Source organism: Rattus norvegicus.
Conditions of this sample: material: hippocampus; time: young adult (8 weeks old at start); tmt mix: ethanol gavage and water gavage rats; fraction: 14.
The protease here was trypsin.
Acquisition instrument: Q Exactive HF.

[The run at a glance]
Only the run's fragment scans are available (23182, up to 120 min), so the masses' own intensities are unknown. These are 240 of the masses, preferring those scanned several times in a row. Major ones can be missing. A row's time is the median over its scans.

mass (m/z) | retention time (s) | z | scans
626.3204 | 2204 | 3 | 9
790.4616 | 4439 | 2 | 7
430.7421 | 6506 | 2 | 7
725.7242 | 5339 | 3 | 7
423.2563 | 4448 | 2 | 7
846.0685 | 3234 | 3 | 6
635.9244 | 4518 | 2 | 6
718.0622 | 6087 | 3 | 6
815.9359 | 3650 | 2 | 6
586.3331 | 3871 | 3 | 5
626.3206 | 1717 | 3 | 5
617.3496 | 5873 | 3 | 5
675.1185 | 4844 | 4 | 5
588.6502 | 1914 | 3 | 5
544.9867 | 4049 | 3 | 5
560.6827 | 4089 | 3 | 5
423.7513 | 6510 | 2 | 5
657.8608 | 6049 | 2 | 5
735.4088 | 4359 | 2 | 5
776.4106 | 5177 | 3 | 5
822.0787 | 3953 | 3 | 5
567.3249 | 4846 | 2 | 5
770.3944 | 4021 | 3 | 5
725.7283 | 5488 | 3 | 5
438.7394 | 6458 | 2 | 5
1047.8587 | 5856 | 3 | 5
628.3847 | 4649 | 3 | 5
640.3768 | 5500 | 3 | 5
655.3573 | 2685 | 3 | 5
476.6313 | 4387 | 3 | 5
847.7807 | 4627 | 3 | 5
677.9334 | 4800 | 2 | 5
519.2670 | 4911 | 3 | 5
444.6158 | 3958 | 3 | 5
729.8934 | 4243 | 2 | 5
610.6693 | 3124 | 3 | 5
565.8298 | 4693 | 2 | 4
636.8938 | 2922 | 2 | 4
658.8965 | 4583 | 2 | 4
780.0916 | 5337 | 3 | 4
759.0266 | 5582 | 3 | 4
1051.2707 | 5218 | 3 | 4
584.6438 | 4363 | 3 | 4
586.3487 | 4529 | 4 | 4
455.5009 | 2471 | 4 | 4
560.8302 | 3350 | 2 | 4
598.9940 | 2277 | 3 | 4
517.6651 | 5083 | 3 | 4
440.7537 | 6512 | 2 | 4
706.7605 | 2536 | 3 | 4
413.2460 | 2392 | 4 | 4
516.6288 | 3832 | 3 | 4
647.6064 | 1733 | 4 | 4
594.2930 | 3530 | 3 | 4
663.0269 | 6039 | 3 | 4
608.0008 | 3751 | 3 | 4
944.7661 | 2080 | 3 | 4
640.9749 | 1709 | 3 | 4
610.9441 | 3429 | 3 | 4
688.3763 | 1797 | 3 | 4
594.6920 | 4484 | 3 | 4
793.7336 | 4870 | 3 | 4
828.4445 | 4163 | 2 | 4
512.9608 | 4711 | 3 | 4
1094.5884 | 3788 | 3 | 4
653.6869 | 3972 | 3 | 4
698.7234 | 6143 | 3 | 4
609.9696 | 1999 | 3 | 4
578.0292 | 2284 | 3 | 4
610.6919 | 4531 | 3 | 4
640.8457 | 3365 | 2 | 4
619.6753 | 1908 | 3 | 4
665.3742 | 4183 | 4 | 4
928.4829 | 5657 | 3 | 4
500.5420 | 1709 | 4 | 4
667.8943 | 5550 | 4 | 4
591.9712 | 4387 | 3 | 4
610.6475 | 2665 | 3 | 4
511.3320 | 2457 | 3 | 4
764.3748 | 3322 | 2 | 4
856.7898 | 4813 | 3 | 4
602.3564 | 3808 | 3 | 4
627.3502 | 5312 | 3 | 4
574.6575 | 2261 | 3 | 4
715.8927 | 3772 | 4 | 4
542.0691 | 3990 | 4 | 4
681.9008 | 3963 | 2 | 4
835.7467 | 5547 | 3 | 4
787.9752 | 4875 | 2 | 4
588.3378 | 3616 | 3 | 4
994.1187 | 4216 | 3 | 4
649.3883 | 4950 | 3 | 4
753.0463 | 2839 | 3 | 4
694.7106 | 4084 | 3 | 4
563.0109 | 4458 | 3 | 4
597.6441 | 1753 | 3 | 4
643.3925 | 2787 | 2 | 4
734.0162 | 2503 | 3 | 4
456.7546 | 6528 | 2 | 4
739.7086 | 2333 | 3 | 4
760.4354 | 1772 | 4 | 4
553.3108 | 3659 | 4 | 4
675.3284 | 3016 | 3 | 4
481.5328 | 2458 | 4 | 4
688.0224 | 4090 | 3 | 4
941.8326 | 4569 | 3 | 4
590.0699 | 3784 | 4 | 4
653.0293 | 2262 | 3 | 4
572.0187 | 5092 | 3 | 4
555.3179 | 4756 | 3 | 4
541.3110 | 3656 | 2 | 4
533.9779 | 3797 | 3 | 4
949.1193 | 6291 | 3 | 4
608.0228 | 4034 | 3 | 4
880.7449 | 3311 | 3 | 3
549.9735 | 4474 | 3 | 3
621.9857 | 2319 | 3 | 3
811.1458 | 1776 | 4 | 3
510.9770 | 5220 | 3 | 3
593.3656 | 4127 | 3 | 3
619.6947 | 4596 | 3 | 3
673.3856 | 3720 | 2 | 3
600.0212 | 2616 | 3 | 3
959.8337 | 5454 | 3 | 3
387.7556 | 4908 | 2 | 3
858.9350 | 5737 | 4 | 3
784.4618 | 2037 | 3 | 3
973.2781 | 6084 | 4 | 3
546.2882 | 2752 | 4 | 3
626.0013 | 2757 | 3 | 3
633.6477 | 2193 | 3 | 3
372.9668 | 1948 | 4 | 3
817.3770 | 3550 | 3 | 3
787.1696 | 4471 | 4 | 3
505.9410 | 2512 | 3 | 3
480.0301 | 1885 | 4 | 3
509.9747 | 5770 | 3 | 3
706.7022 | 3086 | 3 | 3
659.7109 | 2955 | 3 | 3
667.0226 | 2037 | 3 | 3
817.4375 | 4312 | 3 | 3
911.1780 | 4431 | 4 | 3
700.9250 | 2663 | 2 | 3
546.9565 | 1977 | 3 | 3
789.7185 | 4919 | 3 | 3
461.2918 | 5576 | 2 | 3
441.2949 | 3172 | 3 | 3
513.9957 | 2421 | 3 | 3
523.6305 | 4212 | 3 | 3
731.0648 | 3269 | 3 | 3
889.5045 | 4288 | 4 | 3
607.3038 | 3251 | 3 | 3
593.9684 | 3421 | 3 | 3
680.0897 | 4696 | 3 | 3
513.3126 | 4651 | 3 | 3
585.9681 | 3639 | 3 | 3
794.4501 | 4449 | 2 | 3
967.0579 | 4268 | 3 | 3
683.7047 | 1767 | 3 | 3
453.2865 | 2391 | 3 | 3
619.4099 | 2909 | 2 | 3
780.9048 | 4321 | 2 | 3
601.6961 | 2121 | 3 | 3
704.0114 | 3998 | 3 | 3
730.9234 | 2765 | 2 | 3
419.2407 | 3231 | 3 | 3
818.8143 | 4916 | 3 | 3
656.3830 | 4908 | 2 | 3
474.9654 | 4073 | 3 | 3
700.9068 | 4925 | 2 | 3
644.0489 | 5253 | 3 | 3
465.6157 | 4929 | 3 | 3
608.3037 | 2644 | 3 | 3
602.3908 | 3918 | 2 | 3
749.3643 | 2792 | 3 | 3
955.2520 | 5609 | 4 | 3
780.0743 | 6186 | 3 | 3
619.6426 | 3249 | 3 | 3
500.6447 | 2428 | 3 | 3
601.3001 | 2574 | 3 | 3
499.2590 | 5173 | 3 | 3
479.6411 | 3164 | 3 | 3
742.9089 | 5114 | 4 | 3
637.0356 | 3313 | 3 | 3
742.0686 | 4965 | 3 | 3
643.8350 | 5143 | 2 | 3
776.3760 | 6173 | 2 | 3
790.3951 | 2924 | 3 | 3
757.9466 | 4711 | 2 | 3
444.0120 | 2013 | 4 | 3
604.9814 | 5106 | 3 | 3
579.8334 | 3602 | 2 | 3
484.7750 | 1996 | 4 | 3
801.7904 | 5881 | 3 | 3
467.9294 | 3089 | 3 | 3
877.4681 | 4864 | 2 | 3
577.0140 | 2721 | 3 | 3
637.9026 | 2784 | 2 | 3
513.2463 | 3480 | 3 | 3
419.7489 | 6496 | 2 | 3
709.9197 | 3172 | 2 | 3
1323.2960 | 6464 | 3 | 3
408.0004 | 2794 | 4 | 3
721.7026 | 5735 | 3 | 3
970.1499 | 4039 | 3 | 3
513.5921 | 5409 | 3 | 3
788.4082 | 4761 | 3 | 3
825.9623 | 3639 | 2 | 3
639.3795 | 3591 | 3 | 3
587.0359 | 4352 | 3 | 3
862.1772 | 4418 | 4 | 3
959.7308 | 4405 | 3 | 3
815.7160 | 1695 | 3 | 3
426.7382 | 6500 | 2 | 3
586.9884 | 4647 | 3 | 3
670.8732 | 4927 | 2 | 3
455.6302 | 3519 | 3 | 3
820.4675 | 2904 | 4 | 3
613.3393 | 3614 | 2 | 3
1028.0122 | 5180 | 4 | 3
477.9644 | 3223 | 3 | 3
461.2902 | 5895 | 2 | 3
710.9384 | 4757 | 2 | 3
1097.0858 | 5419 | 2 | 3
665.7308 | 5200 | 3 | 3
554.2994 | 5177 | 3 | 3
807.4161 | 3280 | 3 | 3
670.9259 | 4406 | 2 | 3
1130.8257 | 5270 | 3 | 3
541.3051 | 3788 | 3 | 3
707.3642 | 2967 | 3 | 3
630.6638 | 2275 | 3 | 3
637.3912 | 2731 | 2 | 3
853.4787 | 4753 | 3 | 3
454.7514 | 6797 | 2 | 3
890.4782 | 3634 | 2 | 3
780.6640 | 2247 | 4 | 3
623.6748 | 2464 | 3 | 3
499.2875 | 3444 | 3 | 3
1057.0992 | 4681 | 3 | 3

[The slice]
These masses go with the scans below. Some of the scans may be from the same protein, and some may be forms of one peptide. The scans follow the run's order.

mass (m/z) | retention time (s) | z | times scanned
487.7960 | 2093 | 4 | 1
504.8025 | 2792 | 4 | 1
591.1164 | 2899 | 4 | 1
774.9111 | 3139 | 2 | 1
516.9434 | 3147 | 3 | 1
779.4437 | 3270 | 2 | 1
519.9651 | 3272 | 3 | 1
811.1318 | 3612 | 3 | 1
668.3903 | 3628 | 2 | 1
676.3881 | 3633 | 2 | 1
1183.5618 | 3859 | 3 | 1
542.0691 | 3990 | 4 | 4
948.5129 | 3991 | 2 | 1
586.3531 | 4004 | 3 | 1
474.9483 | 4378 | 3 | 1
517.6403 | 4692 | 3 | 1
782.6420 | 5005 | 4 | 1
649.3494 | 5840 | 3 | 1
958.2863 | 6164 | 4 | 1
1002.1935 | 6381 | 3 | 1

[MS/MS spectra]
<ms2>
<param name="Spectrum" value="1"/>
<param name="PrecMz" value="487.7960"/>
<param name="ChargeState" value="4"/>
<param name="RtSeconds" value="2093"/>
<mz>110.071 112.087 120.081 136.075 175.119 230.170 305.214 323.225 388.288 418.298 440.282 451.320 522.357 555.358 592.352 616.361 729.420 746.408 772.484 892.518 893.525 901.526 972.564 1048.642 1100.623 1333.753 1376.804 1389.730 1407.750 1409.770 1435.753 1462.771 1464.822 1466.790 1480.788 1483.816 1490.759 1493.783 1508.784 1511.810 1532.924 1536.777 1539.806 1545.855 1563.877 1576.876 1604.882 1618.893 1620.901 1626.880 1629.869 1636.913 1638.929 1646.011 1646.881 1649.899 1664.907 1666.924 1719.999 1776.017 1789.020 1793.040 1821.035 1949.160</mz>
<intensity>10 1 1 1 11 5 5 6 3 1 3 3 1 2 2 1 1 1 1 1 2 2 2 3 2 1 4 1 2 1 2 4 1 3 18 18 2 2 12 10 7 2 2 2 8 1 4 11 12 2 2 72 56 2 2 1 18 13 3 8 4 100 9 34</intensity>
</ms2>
First choice: unidentified

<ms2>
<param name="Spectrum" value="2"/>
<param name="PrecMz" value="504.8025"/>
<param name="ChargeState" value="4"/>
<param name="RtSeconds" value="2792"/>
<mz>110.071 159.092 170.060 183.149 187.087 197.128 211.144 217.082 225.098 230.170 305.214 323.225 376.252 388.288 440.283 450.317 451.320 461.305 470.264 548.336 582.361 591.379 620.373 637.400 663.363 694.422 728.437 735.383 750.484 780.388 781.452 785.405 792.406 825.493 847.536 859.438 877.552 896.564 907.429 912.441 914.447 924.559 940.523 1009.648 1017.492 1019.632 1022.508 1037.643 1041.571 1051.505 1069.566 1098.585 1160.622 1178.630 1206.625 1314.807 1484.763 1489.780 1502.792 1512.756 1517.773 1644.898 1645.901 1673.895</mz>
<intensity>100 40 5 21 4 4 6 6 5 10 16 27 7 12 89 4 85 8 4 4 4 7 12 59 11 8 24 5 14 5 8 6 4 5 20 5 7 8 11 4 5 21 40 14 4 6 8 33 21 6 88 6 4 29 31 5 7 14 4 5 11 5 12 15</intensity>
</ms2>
First choice: HSAK[TMTpro]PVLPTSGWK[TMTpro]
Confidence: near certain
Protein: Myotubularin-related protein 12 (Mtmr12, Q5FVM6)
Fragment assignments: y1 = 451.320 | y2 = 637.400 | y3 = 694.422 | y4 = 781.452 | b2 = 225.098 | b4 = 728.437 | b5 = 825.493 | b6 = 924.559 | b7 = 1037.643 | y2-NH3 = 620.373 | b7-H2O = 1019.632 | a6 = 896.564 | a7 = 1009.648 | internal SAK[TMTpro] = 591.379 | Imm-H = 110.071 | Imm-W = 159.092 | whole tag = 305.214

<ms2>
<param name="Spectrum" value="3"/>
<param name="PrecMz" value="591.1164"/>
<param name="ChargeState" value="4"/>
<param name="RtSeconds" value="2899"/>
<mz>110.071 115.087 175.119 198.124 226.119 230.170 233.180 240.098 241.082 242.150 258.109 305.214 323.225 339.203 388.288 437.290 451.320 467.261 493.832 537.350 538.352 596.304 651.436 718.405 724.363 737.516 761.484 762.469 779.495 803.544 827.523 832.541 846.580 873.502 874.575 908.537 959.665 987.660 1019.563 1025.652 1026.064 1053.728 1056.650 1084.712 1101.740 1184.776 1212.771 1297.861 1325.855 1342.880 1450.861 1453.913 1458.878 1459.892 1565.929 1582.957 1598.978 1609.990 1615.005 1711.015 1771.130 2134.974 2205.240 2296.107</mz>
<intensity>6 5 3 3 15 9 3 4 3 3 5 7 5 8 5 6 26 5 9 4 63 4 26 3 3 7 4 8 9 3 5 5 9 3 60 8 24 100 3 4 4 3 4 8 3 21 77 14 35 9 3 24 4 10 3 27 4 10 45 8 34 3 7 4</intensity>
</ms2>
First choice: [TMTpro]-K[TMTpro]HIPQLQEQLSK[TMTpro]
Confidence: near certain
Protein: Rho guanine nucleotide exchange factor 12 (Arhgef12, Q5BMA6)
Fragment assignments: y1 = 451.320 | y2 = 538.352 | y3 = 651.436 | y4 = 779.495 | y5 = 908.537 | b1 = 737.516 | b2 = 874.575 | b3 = 987.660 | b4 = 1084.712 | b5 = 1212.771 | b6 = 1325.855 | b7 = 1453.913 | b8 = 1582.957 | b9 = 1711.015 | y4-H2O = 761.484 | y4-NH3 = 762.469 | y6-NH3 = 1019.563 | b8-NH3 = 1565.929 | a2 = 846.580 | a3 = 959.665 | a5 = 1184.776 | a6 = 1297.861 | internal PQ-CO = 198.124 | internal PQ = 226.119 | internal QE-H2O = 240.098 | internal QL = 242.150 | internal QE = 258.109 | internal IPQ = 339.203 | internal PQLQ = 467.261 | internal PQLQE = 596.304 | internal PQLQEQ = 724.363 | Imm-H = 110.071 | whole tag = 305.214

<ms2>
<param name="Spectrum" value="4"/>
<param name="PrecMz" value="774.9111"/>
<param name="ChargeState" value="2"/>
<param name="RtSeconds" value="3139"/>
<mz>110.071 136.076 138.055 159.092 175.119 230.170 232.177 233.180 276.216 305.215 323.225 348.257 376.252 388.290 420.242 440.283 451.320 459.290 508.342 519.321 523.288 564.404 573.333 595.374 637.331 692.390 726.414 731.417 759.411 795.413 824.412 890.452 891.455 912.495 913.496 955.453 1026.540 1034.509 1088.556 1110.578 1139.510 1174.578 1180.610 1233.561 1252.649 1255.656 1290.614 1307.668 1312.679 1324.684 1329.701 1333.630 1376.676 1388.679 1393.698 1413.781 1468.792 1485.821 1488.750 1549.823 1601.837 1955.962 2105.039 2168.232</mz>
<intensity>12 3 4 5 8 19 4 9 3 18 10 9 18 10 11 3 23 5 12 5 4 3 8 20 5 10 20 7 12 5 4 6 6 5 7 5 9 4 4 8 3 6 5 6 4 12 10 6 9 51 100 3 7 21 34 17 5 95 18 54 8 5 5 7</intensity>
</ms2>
First choice: [TMTpro]-AM[Oxidation]NWMSGK[TMTpro]
Confidence: near certain
Protein: a variant or close relative of ATP-dependent 6-phosphofructokinase, muscle type (Pfkm, P47858)
Fragment assignments: y1 = 451.320 | y2 = 508.342 | y3 = 595.374 | y4 = 726.414 | y5 = 912.495 | y6 = 1026.540 | b1 = 376.252 | b2 = 523.288 | b3 = 637.331 | b2-CH4SO = 459.290 | b3-CH4SO = 573.333 | b4-CH4SO = 759.411 | b5-CH4SO = 890.452 | b7-CH4SO = 1034.509 | a1 = 348.257 | Imm-W = 159.092 | whole tag = 305.215

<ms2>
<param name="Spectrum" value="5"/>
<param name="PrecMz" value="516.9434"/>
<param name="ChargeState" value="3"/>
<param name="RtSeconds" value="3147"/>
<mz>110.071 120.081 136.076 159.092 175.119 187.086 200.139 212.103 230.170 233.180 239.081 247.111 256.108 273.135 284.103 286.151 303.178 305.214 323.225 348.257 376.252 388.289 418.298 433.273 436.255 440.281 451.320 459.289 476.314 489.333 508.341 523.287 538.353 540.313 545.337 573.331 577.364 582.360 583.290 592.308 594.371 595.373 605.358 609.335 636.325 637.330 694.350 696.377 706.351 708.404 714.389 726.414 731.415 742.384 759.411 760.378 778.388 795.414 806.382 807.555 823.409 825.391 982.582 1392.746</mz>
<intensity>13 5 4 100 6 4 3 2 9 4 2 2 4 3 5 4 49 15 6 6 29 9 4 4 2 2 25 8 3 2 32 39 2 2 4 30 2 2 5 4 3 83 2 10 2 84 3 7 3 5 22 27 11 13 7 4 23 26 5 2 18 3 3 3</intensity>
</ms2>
Same neutral mass as scan 4, in a different charge state and at about the same time. The peaks in common include that scan's b1, b2, b3, y1, y2, y3 and y4.
First choice: [TMTpro]-AM[Oxidation]NWMSGK[TMTpro]
Confidence: near certain
Protein: a variant or close relative of ATP-dependent 6-phosphofructokinase, muscle type (Pfkm, P47858)
Fragment assignments: y1 = 451.320 | y2 = 508.341 | y3 = 595.373 | y4 = 726.414 | b1 = 376.252 | b2 = 523.287 | b3 = 637.330 | b4 = 823.409 | y3-H2O = 577.364 | y4-H2O = 708.404 | b2-CH4SO = 459.289 | b3-CH4SO = 573.331 | b4-CH4SO = 759.411 | b4-NH3 = 806.382 | a1 = 348.257 | a3 = 609.335 | a4 = 795.414 | Imm-W = 159.092 | whole tag = 305.214

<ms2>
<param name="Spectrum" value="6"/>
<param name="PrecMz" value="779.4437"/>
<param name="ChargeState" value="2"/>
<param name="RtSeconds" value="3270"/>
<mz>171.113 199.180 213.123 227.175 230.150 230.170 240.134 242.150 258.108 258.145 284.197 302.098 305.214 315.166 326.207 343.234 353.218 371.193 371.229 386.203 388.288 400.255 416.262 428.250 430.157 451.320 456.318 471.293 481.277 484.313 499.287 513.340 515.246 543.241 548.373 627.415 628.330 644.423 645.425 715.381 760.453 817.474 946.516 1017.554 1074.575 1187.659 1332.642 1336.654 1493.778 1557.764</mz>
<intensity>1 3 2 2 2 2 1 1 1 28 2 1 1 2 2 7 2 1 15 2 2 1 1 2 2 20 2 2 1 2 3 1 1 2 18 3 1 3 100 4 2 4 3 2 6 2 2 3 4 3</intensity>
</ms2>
First choice: SGIIIGAEGDPPK[TMTpro]
Confidence: near certain
Protein: Sodium/calcium exchanger 2 (Slc8a2, P48768)
Fragment assignments: y1 = 451.320 | y2 = 548.373 | y3 = 645.425 | y4 = 760.453 | y5 = 817.474 | y6 = 946.516 | y7 = 1017.554 | y8 = 1074.575 | y9 = 1187.659 | b3 = 258.145 | b4 = 371.229 | b5 = 484.313 | y3-H2O = 627.415 | b3-H2O = 240.134 | b4-H2O = 353.218 | a3 = 230.150 | a4 = 343.234 | a5 = 456.318 | internal GI = 171.113 | internal II-CO = 199.180 | internal II = 227.175 | internal IGA = 242.150 | internal GAE = 258.108 | internal GII = 284.197 | internal EGD = 302.098 | internal IGAE = 371.193 | whole tag = 305.214

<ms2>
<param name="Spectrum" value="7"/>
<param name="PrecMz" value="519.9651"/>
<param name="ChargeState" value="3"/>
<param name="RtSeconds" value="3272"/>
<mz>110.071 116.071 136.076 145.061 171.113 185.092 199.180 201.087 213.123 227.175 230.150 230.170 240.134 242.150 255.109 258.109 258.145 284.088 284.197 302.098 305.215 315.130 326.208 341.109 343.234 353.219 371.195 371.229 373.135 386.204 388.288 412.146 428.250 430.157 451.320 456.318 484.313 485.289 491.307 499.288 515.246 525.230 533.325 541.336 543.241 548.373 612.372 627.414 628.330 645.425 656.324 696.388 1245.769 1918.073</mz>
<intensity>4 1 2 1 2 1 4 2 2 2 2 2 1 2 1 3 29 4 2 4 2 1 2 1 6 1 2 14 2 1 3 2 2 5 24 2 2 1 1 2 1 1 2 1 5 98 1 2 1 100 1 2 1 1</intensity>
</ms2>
Same neutral mass as scan 6, at another charge and at about the same time. The peaks in common include that scan's b3, b4, b5, y1, y2 and y3.
First choice: SGIIIGAEGDPPK[TMTpro]
Confidence: near certain
Protein: Sodium/calcium exchanger 2 (Slc8a2, P48768)
Fragment assignments: y1 = 451.320 | y2 = 548.373 | y3 = 645.425 | b2 = 145.061 | b3 = 258.145 | b4 = 371.229 | b5 = 484.313 | b6 = 541.336 | b7 = 612.372 | y3-H2O = 627.414 | b3-H2O = 240.134 | b4-H2O = 353.219 | a3 = 230.150 | a4 = 343.234 | a5 = 456.318 | internal GI = 171.113 | internal II-CO = 199.180 | internal AE = 201.087 | internal II = 227.175 | internal IGA = 242.150 | internal GAE = 258.109 | internal EGD-H2O = 284.088 | internal GII = 284.197 | internal EGD = 302.098 | internal GAEG = 315.130 | internal IGAE = 371.195 | internal AEGD = 373.135 | whole tag = 305.215

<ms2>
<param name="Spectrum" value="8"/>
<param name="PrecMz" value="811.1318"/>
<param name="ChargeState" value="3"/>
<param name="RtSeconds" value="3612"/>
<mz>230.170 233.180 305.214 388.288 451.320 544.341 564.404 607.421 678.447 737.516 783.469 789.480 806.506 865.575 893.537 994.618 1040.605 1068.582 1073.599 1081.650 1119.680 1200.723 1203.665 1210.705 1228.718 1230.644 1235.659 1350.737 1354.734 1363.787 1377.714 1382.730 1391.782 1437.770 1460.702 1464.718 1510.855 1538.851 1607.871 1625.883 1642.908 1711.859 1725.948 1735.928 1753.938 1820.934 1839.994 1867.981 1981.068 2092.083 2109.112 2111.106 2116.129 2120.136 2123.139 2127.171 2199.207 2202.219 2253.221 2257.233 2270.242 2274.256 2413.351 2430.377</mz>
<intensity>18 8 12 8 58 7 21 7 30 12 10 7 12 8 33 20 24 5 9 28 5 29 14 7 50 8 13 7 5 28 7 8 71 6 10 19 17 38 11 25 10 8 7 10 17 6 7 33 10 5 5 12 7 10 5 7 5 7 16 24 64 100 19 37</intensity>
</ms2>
First choice: [TMTpro]-K[TMTpro]QESFYFSQNIK[TMTpro]
Confidence: near certain
Protein: DCC-interacting protein 13-beta (Appl2, B4F779)
Fragment assignments: y1 = 451.320 | y2 = 564.404 | y3 = 678.447 | y4 = 806.506 | y5 = 893.537 | y6 = 1040.605 | y7 = 1203.665 | y8 = 1350.737 | y9 = 1437.770 | b1 = 737.516 | b2 = 865.575 | b3 = 994.618 | b4 = 1081.650 | b5 = 1228.718 | b6 = 1391.782 | b7 = 1538.851 | b8 = 1625.883 | b9 = 1753.938 | b10 = 1867.981 | b11 = 1981.068 | y4-NH3 = 789.480 | b5-H2O = 1210.705 | b8-H2O = 1607.871 | b9-H2O = 1735.928 | a5 = 1200.723 | a6 = 1363.787 | a7 = 1510.855 | a9 = 1725.948 | a10 = 1839.994 | whole tag = 305.214

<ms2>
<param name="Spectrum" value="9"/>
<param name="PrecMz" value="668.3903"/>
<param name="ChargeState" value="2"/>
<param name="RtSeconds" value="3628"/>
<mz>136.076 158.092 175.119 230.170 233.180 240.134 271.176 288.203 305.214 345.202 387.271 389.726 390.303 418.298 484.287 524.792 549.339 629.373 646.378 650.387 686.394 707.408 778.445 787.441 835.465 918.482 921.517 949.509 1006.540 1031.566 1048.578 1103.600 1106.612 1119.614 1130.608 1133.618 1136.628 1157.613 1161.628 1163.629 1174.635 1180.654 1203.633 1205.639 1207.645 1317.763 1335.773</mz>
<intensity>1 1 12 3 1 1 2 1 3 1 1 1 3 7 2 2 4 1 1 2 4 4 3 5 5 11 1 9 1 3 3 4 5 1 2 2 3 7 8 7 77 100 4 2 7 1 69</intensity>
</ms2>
First choice: [TMTpro]-LMTGAGNVLR
Confidence: near certain
Protein: Sodium/calcium exchanger 2 (Slc8a2, P48768)
Fragment assignments: y1 = 175.119 | y2 = 288.203 | y3 = 387.271 | y6 = 629.373 | y7 = 686.394 | y8 = 787.441 | y9 = 918.482 | b1 = 418.298 | b2 = 549.339 | b3 = 650.387 | b4 = 707.408 | b5 = 778.445 | b6 = 835.465 | b7 = 949.509 | b8 = 1048.578 | y1-NH3 = 158.092 | y2-NH3 = 271.176 | y4-NH3 = 484.287 | a1 = 390.303 | a7 = 921.517 | parent = 1335.773 | whole tag = 305.214

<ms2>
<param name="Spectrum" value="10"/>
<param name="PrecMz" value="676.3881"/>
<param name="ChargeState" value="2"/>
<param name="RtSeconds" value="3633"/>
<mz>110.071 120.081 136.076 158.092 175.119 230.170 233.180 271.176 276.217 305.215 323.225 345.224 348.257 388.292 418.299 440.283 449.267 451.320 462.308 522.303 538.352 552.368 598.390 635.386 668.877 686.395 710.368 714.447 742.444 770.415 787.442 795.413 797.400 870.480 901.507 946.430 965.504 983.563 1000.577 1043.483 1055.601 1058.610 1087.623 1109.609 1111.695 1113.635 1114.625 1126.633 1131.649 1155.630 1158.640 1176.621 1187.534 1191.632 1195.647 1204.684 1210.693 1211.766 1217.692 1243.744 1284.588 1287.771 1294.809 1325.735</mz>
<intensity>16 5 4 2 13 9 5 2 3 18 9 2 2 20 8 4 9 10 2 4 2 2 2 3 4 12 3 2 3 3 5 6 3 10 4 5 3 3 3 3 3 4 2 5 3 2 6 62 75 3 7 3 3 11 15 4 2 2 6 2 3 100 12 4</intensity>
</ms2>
Relative to scan 9, the neutral mass is about 16.00 Da heavier. The peaks in common include that scan's b1, y1, y7 and y8. Moved by the same mass: scan 9's b7 to 965.504.
First choice: [TMTpro]-LM[Oxidation]TGAGNVLR
Confidence: very likely
Protein: Sodium/calcium exchanger 2 (Slc8a2, P48768)
Fragment assignments: y1 = 175.119 | y7 = 686.395 | y8 = 787.442 | b1 = 418.299 | b7 = 965.504 | y1-NH3 = 158.092 | y2-NH3 = 271.176 | y8-NH3 = 770.415 | y9-CH4SO = 870.480 | b7-CH4SO = 901.507 | b8-CH4SO = 1000.577 | whole tag = 305.215

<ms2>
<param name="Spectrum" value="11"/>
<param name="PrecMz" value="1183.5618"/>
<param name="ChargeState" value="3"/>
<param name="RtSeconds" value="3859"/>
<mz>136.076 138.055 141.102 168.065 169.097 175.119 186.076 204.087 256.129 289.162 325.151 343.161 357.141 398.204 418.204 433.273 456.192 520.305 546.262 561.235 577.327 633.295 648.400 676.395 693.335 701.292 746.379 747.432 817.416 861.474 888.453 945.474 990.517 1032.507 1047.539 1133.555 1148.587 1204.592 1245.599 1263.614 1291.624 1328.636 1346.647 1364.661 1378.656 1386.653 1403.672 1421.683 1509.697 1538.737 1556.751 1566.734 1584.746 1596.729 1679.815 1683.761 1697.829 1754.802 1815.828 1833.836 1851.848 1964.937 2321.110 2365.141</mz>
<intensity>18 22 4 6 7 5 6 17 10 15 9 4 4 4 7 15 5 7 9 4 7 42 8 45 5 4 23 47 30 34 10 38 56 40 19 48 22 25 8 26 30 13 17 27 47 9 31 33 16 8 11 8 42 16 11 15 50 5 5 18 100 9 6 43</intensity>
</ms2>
First choice: [TMTpro]-QSGVANEGTDTGYLPASSMSSATSGAALSQEGGR
Confidence: near certain
Protein: Rho guanine nucleotide exchange factor 12 (Arhgef12, Q5BMA6)
Fragment assignments: y1 = 175.119 | y3 = 289.162 | y4 = 418.204 | y5 = 546.262 | y6 = 633.295 | y7 = 746.379 | y8 = 817.416 | y9 = 888.453 | y10 = 945.474 | y11 = 1032.507 | y12 = 1133.555 | y13 = 1204.592 | y14 = 1291.624 | y15 = 1378.656 | y16 = 1509.697 | y17 = 1596.729 | y18 = 1683.761 | y19 = 1754.802 | y20 = 1851.848 | y21 = 1964.937 | b1 = 433.273 | b2 = 520.305 | b3 = 577.327 | b4 = 676.395 | b5 = 747.432 | b6 = 861.474 | b7 = 990.517 | b8 = 1047.539 | b9 = 1148.587 | b10 = 1263.614 | b11 = 1364.661 | b12 = 1421.683 | b13 = 1584.746 | b14 = 1697.829 | y20-H2O = 1833.836 | b10-H2O = 1245.599 | b11-H2O = 1346.647 | b12-H2O = 1403.672 | b13-H2O = 1566.734 | b14-H2O = 1679.815 | a4 = 648.400 | a13 = 1556.751 | internal PA-CO = 141.102 | internal PA = 169.097 | internal PAS = 256.129 | internal PASS = 343.161 | internal PASSMS = 561.235 | Imm-Y = 136.076

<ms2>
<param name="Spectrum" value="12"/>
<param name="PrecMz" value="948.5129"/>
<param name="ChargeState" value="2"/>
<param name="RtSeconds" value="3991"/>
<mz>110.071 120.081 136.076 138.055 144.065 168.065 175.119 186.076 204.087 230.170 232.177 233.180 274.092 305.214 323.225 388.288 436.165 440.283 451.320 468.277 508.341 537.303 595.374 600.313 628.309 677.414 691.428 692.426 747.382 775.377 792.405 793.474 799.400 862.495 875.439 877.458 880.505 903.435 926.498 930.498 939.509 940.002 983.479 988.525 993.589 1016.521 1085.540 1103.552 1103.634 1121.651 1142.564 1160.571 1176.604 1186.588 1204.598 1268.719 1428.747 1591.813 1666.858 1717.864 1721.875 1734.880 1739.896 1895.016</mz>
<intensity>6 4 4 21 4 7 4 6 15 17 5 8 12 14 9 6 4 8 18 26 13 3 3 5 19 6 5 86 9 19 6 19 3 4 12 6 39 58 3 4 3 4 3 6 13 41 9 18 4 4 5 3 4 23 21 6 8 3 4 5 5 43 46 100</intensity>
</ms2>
First choice: [TMTpro]-YC[Carbamidomethyl]FQISTPSGK[TMTpro]
Confidence: near certain
Protein: DCC-interacting protein 13-beta (Appl2, B4F779)
Fragment assignments: y1 = 451.320 | y2 = 508.341 | y3 = 595.374 | y4 = 692.426 | y5 = 793.474 | y6 = 880.505 | y7 = 993.589 | y8 = 1121.651 | y9 = 1268.719 | y10 = 1428.747 | b1 = 468.277 | b2 = 628.309 | b3 = 775.377 | b4 = 903.435 | b5 = 1016.521 | b6 = 1103.552 | b7 = 1204.598 | y6-H2O = 862.495 | y8-H2O = 1103.634 | b6-H2O = 1085.540 | b7-H2O = 1186.588 | a1 = 440.283 | a2 = 600.313 | a3 = 747.382 | a4 = 875.439 | a5 = 988.525 | a7 = 1176.604 | parent-H2O++ = 939.509 | parent-NH3++ = 940.002 | internal C[Carbamidomethyl]FQ = 436.165 | Imm-F = 120.081 | Imm-Y = 136.076 | whole tag = 305.214

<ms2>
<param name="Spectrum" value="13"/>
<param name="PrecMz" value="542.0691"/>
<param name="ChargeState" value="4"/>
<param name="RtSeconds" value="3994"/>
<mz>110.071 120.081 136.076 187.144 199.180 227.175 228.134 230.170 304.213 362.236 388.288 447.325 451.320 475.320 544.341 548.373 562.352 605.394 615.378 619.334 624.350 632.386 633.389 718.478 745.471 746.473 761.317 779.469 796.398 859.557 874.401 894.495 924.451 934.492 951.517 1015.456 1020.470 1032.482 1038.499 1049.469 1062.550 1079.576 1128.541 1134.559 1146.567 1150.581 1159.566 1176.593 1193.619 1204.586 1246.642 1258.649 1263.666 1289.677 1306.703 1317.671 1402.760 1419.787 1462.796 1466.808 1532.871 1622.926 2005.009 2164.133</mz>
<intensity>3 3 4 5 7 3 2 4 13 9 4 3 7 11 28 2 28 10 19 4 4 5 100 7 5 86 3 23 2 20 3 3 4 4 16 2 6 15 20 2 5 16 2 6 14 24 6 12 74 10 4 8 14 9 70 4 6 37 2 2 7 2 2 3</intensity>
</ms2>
First choice: [TMTpro]-GISALLLNQGDGDRK[TMTpro]
Confidence: near certain
Protein: Sodium/calcium exchanger 2 (Slc8a2, P48768)
Fragment assignments: y1 = 451.320 | y2++ = 304.213 | y4 = 779.469 | y5 = 894.495 | y6 = 951.517 | y7 = 1079.576 | y8 = 1193.619 | y9 = 1306.703 | y10 = 1419.787 | y11 = 1532.871 | b1 = 362.236 | b2 = 475.320 | b3 = 562.352 | b4 = 633.389 | b5 = 746.473 | b6 = 859.557 | y6-NH3 = 934.492 | y7-NH3 = 1062.550 | y8-NH3 = 1176.593 | y9-NH3 = 1289.677 | y10-NH3 = 1402.760 | b3-H2O = 544.341 | b4-H2O = 615.378 | a2 = 447.325 | a4 = 605.394 | a5 = 718.478 | internal LL-CO = 199.180 | internal LL = 227.175 | internal LN = 228.134

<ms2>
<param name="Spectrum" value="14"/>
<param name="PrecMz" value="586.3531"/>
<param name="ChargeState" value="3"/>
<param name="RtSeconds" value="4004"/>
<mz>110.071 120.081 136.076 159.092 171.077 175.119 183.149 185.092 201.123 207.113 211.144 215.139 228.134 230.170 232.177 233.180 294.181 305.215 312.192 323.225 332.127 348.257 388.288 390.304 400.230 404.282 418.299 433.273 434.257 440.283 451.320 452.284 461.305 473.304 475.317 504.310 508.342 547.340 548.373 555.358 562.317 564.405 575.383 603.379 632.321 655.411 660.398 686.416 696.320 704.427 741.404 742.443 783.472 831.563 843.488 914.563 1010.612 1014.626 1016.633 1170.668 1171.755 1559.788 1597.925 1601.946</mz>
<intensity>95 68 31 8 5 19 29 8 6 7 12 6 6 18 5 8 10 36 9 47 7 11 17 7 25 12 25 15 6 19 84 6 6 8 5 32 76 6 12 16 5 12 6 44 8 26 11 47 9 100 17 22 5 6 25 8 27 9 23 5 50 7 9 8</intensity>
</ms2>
First choice: [TMTpro]-QAVTPITSFGK[TMTpro]
Confidence: near certain
Protein: DCC-interacting protein 13-beta (Appl2, B4F779)
Fragment assignments: y1 = 451.320 | y2 = 508.342 | y3 = 655.411 | y4 = 742.443 | y5 = 843.488 | b1 = 433.273 | b2 = 504.310 | b3 = 603.379 | b4 = 704.427 | b6 = 914.563 | b4-H2O = 686.416 | b5-H2O = 783.472 | a3 = 575.383 | internal PI-CO = 183.149 | internal VT = 201.123 | internal PI = 211.144 | internal IT = 215.139 | internal TPI-H2O = 294.181 | internal TPI = 312.192 | Imm-F = 120.081 | whole tag = 305.215

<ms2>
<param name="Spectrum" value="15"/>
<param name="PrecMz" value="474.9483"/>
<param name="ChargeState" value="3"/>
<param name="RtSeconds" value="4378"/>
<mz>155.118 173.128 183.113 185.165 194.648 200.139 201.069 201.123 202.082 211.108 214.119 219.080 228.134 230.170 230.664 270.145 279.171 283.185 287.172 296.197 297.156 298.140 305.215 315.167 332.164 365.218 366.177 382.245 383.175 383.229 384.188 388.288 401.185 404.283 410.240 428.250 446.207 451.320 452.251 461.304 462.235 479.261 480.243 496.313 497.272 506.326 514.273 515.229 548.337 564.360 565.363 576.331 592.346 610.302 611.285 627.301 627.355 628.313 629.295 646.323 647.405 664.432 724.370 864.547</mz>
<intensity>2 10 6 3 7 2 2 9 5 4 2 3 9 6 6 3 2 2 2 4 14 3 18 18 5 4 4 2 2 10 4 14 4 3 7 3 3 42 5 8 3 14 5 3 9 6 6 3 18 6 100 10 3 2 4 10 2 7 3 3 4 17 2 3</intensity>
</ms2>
First choice: LNSLMSLVNK[TMTpro]
Confidence: near certain
Protein: 26S proteasome non-ATPase regulatory subunit 12 (Psmd12, Q5XIC6)
Fragment assignments: y1 = 451.320 | y2 = 565.363 | y2++ = 283.185 | y3 = 664.432 | y5 = 864.547 | b2 = 228.134 | b3 = 315.167 | b4 = 428.250 | b6 = 646.323 | y2-NH3 = 548.337 | y3-NH3 = 647.405 | b2-NH3 = 211.108 | b3-H2O = 297.156 | b3-NH3 = 298.140 | b4-H2O = 410.240 | b6-H2O = 628.313 | b6-NH3 = 629.295 | a2 = 200.139 | a3 = 287.172 | internal SL-CO = 173.128 | internal SL-H2O = 183.113 | internal MS-H2O = 201.069 | internal SL = 201.123 | internal NS = 202.082 | internal VN = 214.119 | internal MS = 219.080 | internal SLM = 332.164 | internal NSLM = 446.207 | whole tag = 305.215

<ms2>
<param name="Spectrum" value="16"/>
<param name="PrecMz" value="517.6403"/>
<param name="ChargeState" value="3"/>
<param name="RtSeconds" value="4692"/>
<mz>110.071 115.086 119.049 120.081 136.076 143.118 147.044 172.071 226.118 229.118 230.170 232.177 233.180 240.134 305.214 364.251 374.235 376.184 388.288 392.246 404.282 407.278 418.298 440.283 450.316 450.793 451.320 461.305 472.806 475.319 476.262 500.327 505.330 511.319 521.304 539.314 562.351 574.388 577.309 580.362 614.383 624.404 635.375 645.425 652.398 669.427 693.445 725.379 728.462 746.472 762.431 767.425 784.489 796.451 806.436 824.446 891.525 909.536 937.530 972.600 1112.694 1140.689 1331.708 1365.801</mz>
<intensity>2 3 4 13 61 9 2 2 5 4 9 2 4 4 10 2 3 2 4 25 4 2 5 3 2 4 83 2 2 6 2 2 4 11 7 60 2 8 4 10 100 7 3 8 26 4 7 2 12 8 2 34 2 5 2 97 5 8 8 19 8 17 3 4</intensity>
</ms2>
First choice: [TMTpro]-SFLDGIYK[TMTpro]
Confidence: near certain
Protein: Myotubularin-related protein 12 (Mtmr12, Q5FVM6)
Fragment assignments: y1 = 451.320 | y2 = 614.383 | y4 = 784.489 | b1 = 392.246 | b2 = 539.314 | b3 = 652.398 | b4 = 767.425 | b5 = 824.446 | b6 = 937.530 | b2-H2O = 521.304 | b5-H2O = 806.436 | a1 = 364.251 | a2 = 511.319 | a3 = 624.404 | a5 = 796.451 | a6 = 909.536 | internal LD = 229.118 | internal FLD = 376.184 | Imm-F = 120.081 | Imm-Y = 136.076 | whole tag = 305.214

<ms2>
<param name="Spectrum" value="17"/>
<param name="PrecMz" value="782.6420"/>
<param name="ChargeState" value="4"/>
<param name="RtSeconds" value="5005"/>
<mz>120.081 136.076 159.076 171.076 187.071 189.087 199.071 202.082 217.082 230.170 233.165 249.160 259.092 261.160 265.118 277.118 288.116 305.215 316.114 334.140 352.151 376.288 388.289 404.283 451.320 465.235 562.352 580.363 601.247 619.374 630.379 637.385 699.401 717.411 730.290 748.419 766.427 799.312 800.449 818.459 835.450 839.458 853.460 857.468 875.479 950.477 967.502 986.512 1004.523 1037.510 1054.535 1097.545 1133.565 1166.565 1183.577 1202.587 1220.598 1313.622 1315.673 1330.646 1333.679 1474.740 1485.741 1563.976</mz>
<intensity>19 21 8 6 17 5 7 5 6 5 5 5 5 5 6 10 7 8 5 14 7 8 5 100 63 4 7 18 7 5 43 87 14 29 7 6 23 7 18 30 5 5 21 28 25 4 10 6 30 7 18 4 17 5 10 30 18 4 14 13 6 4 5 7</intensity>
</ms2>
First choice: [TMTpro]-VPESTGEESLSTYIFESNSEGEK[TMTpro]
Confidence: near certain
Protein: DCC-interacting protein 13-beta (Appl2, B4F779)
Fragment assignments: y1 = 451.320 | y2 = 580.363 | y3 = 637.385 | y4 = 766.427 | y5 = 853.460 | y6 = 967.502 | y7 = 1054.535 | y8 = 1183.577 | y9 = 1330.646 | b1 = 404.283 | b3 = 630.379 | b4 = 717.411 | b5 = 818.459 | b6 = 875.479 | b7 = 1004.523 | b8 = 1133.565 | b9 = 1220.598 | b10 = 1333.679 | y2-H2O = 562.352 | y3-H2O = 619.374 | y4-H2O = 748.419 | y5-H2O = 835.450 | y6-NH3 = 950.477 | y7-NH3 = 1037.510 | y9-NH3 = 1313.622 | b4-H2O = 699.401 | b5-H2O = 800.449 | b6-H2O = 857.468 | b7-H2O = 986.512 | b9-H2O = 1202.587 | b10-H2O = 1315.673 | a1 = 376.288 | internal TG = 159.076 | internal ST-H2O = 171.076 | internal GE = 187.071 | internal ST = 189.087 | internal ES-H2O = 199.071 | internal SN = 202.082 | internal ES = 217.082 | internal IF-CO = 233.165 | internal EE = 259.092 | internal IF = 261.160 | internal TY = 265.118 | internal FE = 277.118 | internal GEE = 316.114 | internal STY-H2O = 334.140 | internal STY = 352.151 | internal LSTY = 465.235 | internal PESTGE = 601.247 | Imm-F = 120.081 | Imm-Y = 136.076 | whole tag = 305.215

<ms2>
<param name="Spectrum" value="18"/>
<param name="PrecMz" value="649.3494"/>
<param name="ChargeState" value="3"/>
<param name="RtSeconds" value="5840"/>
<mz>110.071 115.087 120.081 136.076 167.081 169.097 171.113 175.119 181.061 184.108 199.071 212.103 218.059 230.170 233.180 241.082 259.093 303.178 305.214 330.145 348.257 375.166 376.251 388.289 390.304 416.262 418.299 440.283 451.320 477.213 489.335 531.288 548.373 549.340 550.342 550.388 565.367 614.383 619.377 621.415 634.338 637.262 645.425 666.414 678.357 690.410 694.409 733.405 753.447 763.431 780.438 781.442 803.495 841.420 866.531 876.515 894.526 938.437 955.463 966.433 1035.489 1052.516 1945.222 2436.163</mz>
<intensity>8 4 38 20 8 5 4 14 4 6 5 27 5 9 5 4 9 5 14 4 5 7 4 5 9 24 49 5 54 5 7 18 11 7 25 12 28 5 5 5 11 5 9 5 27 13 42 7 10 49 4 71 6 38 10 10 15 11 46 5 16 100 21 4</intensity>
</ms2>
First choice: [TMTpro]-LFESLPNYFDLQR
Confidence: near certain
Protein: T-cell activation inhibitor, mitochondrial (Tcaim, P0DKR2)
Fragment assignments: y1 = 175.119 | y2 = 303.178 | y3 = 416.262 | y4 = 531.288 | y5 = 678.357 | y6 = 841.420 | y7 = 955.463 | y8 = 1052.516 | b1 = 418.299 | b2 = 565.367 | b3 = 694.409 | b4 = 781.442 | b5 = 894.526 | y7-NH3 = 938.437 | y8-NH3 = 1035.489 | b4-H2O = 763.431 | b5-H2O = 876.515 | a1 = 390.304 | a3 = 666.414 | a4 = 753.447 | a5 = 866.531 | internal PN-CO = 184.108 | internal PN = 212.103 | internal PNY = 375.166 | internal PNYFD = 637.262 | Imm-F = 120.081 | Imm-Y = 136.076 | whole tag = 305.214

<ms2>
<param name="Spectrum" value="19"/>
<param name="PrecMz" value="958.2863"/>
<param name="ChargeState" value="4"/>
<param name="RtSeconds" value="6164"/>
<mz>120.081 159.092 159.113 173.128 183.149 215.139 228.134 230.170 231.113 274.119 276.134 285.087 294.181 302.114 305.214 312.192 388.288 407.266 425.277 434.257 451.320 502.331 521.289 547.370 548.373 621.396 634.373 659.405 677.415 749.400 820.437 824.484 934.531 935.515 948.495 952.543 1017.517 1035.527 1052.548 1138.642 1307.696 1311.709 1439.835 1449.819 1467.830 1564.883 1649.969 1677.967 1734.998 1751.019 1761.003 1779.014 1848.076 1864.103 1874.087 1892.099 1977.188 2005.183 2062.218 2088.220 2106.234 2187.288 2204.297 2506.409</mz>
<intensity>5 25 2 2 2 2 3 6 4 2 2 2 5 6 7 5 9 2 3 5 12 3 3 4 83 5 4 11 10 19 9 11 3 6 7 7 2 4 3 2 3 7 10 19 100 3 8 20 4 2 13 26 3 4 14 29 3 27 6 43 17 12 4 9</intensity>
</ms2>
First choice: [TMTpro]-ESLDAQSK[TMTpro]PLTLLTVWDWSVQFEPK[TMTpro]
Confidence: near certain
Protein: Myotubularin-related protein 12 (Mtmr12, Q5FVM6)
Fragment assignments: y1 = 451.320 | y2 = 548.373 | y3 = 677.415 | y4 = 824.484 | y5 = 952.543 | y7 = 1138.642 | b1 = 434.257 | b2 = 521.289 | b3 = 634.373 | b4 = 749.400 | b5 = 820.437 | b6 = 948.495 | b7 = 1035.527 | b8 = 1467.830 | b9 = 1564.883 | b10 = 1677.967 | b11 = 1779.014 | b12 = 1892.099 | b13 = 2005.183 | b14 = 2106.234 | b17 = 2506.409 | y3-H2O = 659.405 | y5-H2O = 934.531 | y5-NH3 = 935.515 | y8-NH3 = 1307.696 | b7-H2O = 1017.517 | b8-H2O = 1449.819 | b11-H2O = 1761.003 | b12-H2O = 1874.087 | b14-H2O = 2088.220 | b15-H2O = 2187.288 | a8 = 1439.835 | a10 = 1649.969 | a11 = 1751.019 | a12 = 1864.103 | a13 = 1977.188 | internal LT = 215.139 | internal VQ = 228.134 | internal WS = 274.119 | internal QF = 276.134 | internal PLT-H2O = 294.181 | internal WD = 302.114 | internal PLT = 312.192 | internal PLTL = 425.277 | Imm-F = 120.081 | Imm-W = 159.092 | whole tag = 305.214

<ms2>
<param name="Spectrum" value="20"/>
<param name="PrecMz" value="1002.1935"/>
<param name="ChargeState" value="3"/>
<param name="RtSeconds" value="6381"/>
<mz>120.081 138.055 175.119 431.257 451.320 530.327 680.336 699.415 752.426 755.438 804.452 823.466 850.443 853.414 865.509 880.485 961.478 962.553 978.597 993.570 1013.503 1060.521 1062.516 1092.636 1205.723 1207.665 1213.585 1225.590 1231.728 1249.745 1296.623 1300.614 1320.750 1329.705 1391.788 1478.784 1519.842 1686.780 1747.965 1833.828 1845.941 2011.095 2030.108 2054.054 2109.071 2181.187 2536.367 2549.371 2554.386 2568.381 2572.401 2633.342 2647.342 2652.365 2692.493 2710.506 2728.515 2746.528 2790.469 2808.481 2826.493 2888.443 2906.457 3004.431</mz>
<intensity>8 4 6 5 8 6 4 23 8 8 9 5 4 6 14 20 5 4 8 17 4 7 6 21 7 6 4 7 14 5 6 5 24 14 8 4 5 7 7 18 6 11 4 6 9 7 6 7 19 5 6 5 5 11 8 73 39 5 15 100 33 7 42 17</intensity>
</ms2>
First choice: [TMTpro]-YNIQGLVIIGGFEAYTGGLELMEGR
Confidence: very likely
Protein: ATP-dependent 6-phosphofructokinase, muscle type (Pfkm, P47858)
Fragment assignments: y1 = 175.119 | y9 = 961.478 | y10 = 1062.516 | y11 = 1225.590 | y12 = 1296.623 | y16 = 1686.780 | b4 = 823.466 | b5 = 880.485 | b6 = 993.570 | b7 = 1092.636 | b8 = 1205.723 | Imm-F = 120.081

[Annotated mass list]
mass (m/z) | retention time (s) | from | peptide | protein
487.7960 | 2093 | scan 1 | unknown | -
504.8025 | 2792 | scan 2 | HSAK[TMTpro]PVLPTSGWK[TMTpro] | Mtmr12
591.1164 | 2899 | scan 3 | [TMTpro]-K[TMTpro]HIPQLQEQLSK[TMTpro] | Arhgef12
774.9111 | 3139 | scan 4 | [TMTpro]-AM[Oxidation]NWMSGK[TMTpro] | a variant or close relative of Pfkm
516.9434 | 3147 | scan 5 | [TMTpro]-AM[Oxidation]NWMSGK[TMTpro] | a variant or close relative of Pfkm
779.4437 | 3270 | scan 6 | SGIIIGAEGDPPK[TMTpro] | Slc8a2
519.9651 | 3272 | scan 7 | SGIIIGAEGDPPK[TMTpro] | Slc8a2
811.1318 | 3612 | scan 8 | [TMTpro]-K[TMTpro]QESFYFSQNIK[TMTpro] | Appl2
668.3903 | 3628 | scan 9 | [TMTpro]-LMTGAGNVLR | Slc8a2
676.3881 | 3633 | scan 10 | [TMTpro]-LM[Oxidation]TGAGNVLR | Slc8a2
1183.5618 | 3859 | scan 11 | [TMTpro]-QSGVANEGTDTGYLPASSMSSATSGAALSQEGGR | Arhgef12
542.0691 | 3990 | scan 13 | [TMTpro]-GISALLLNQGDGDRK[TMTpro] | Slc8a2
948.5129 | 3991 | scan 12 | [TMTpro]-YC[Carbamidomethyl]FQISTPSGK[TMTpro] | Appl2
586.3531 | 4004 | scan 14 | [TMTpro]-QAVTPITSFGK[TMTpro] | Appl2
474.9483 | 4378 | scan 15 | LNSLMSLVNK[TMTpro] | Psmd12
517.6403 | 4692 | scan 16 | [TMTpro]-SFLDGIYK[TMTpro] | Mtmr12
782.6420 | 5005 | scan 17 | [TMTpro]-VPESTGEESLSTYIFESNSEGEK[TMTpro] | Appl2
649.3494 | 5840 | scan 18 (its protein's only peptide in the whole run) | [TMTpro]-LFESLPNYFDLQR | Tcaim (rests on one peptide)
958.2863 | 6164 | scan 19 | [TMTpro]-ESLDAQSK[TMTpro]PLTLLTVWDWSVQFEPK[TMTpro] | Mtmr12
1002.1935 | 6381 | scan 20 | [TMTpro]-YNIQGLVIIGGFEAYTGGLELMEGR | Pfkm

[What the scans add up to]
- Scans 2, 16 and 19: 3 peptides of Myotubularin-related protein 12 (Mtmr12, Q5FVM6). These scans cover residues 296-303, 508-532 and 715-727 of its 748 residues.
- Scans 3 and 11: 2 peptides of Rho guanine nucleotide exchange factor 12 (Arhgef12, Q5BMA6). These scans cover residues 244-255 and 648-681 of its 1546 residues.
- Scans 4, 5 and 20: 2 peptides of ATP-dependent 6-phosphofructokinase, muscle type (Pfkm, P47858) or of its close relatives.
- Scans 6, 7, 9, 10 and 13: 3 peptides of Sodium/calcium exchanger 2 (Slc8a2, P48768). These scans cover residues 266-278, 360-369 and 620-634 of its 921 residues.
- Scans 8, 12, 14 and 17: 4 peptides of DCC-interacting protein 13-beta (Appl2, B4F779). These scans cover residues 340-350, 396-418 and 580-602 of its 662 residues.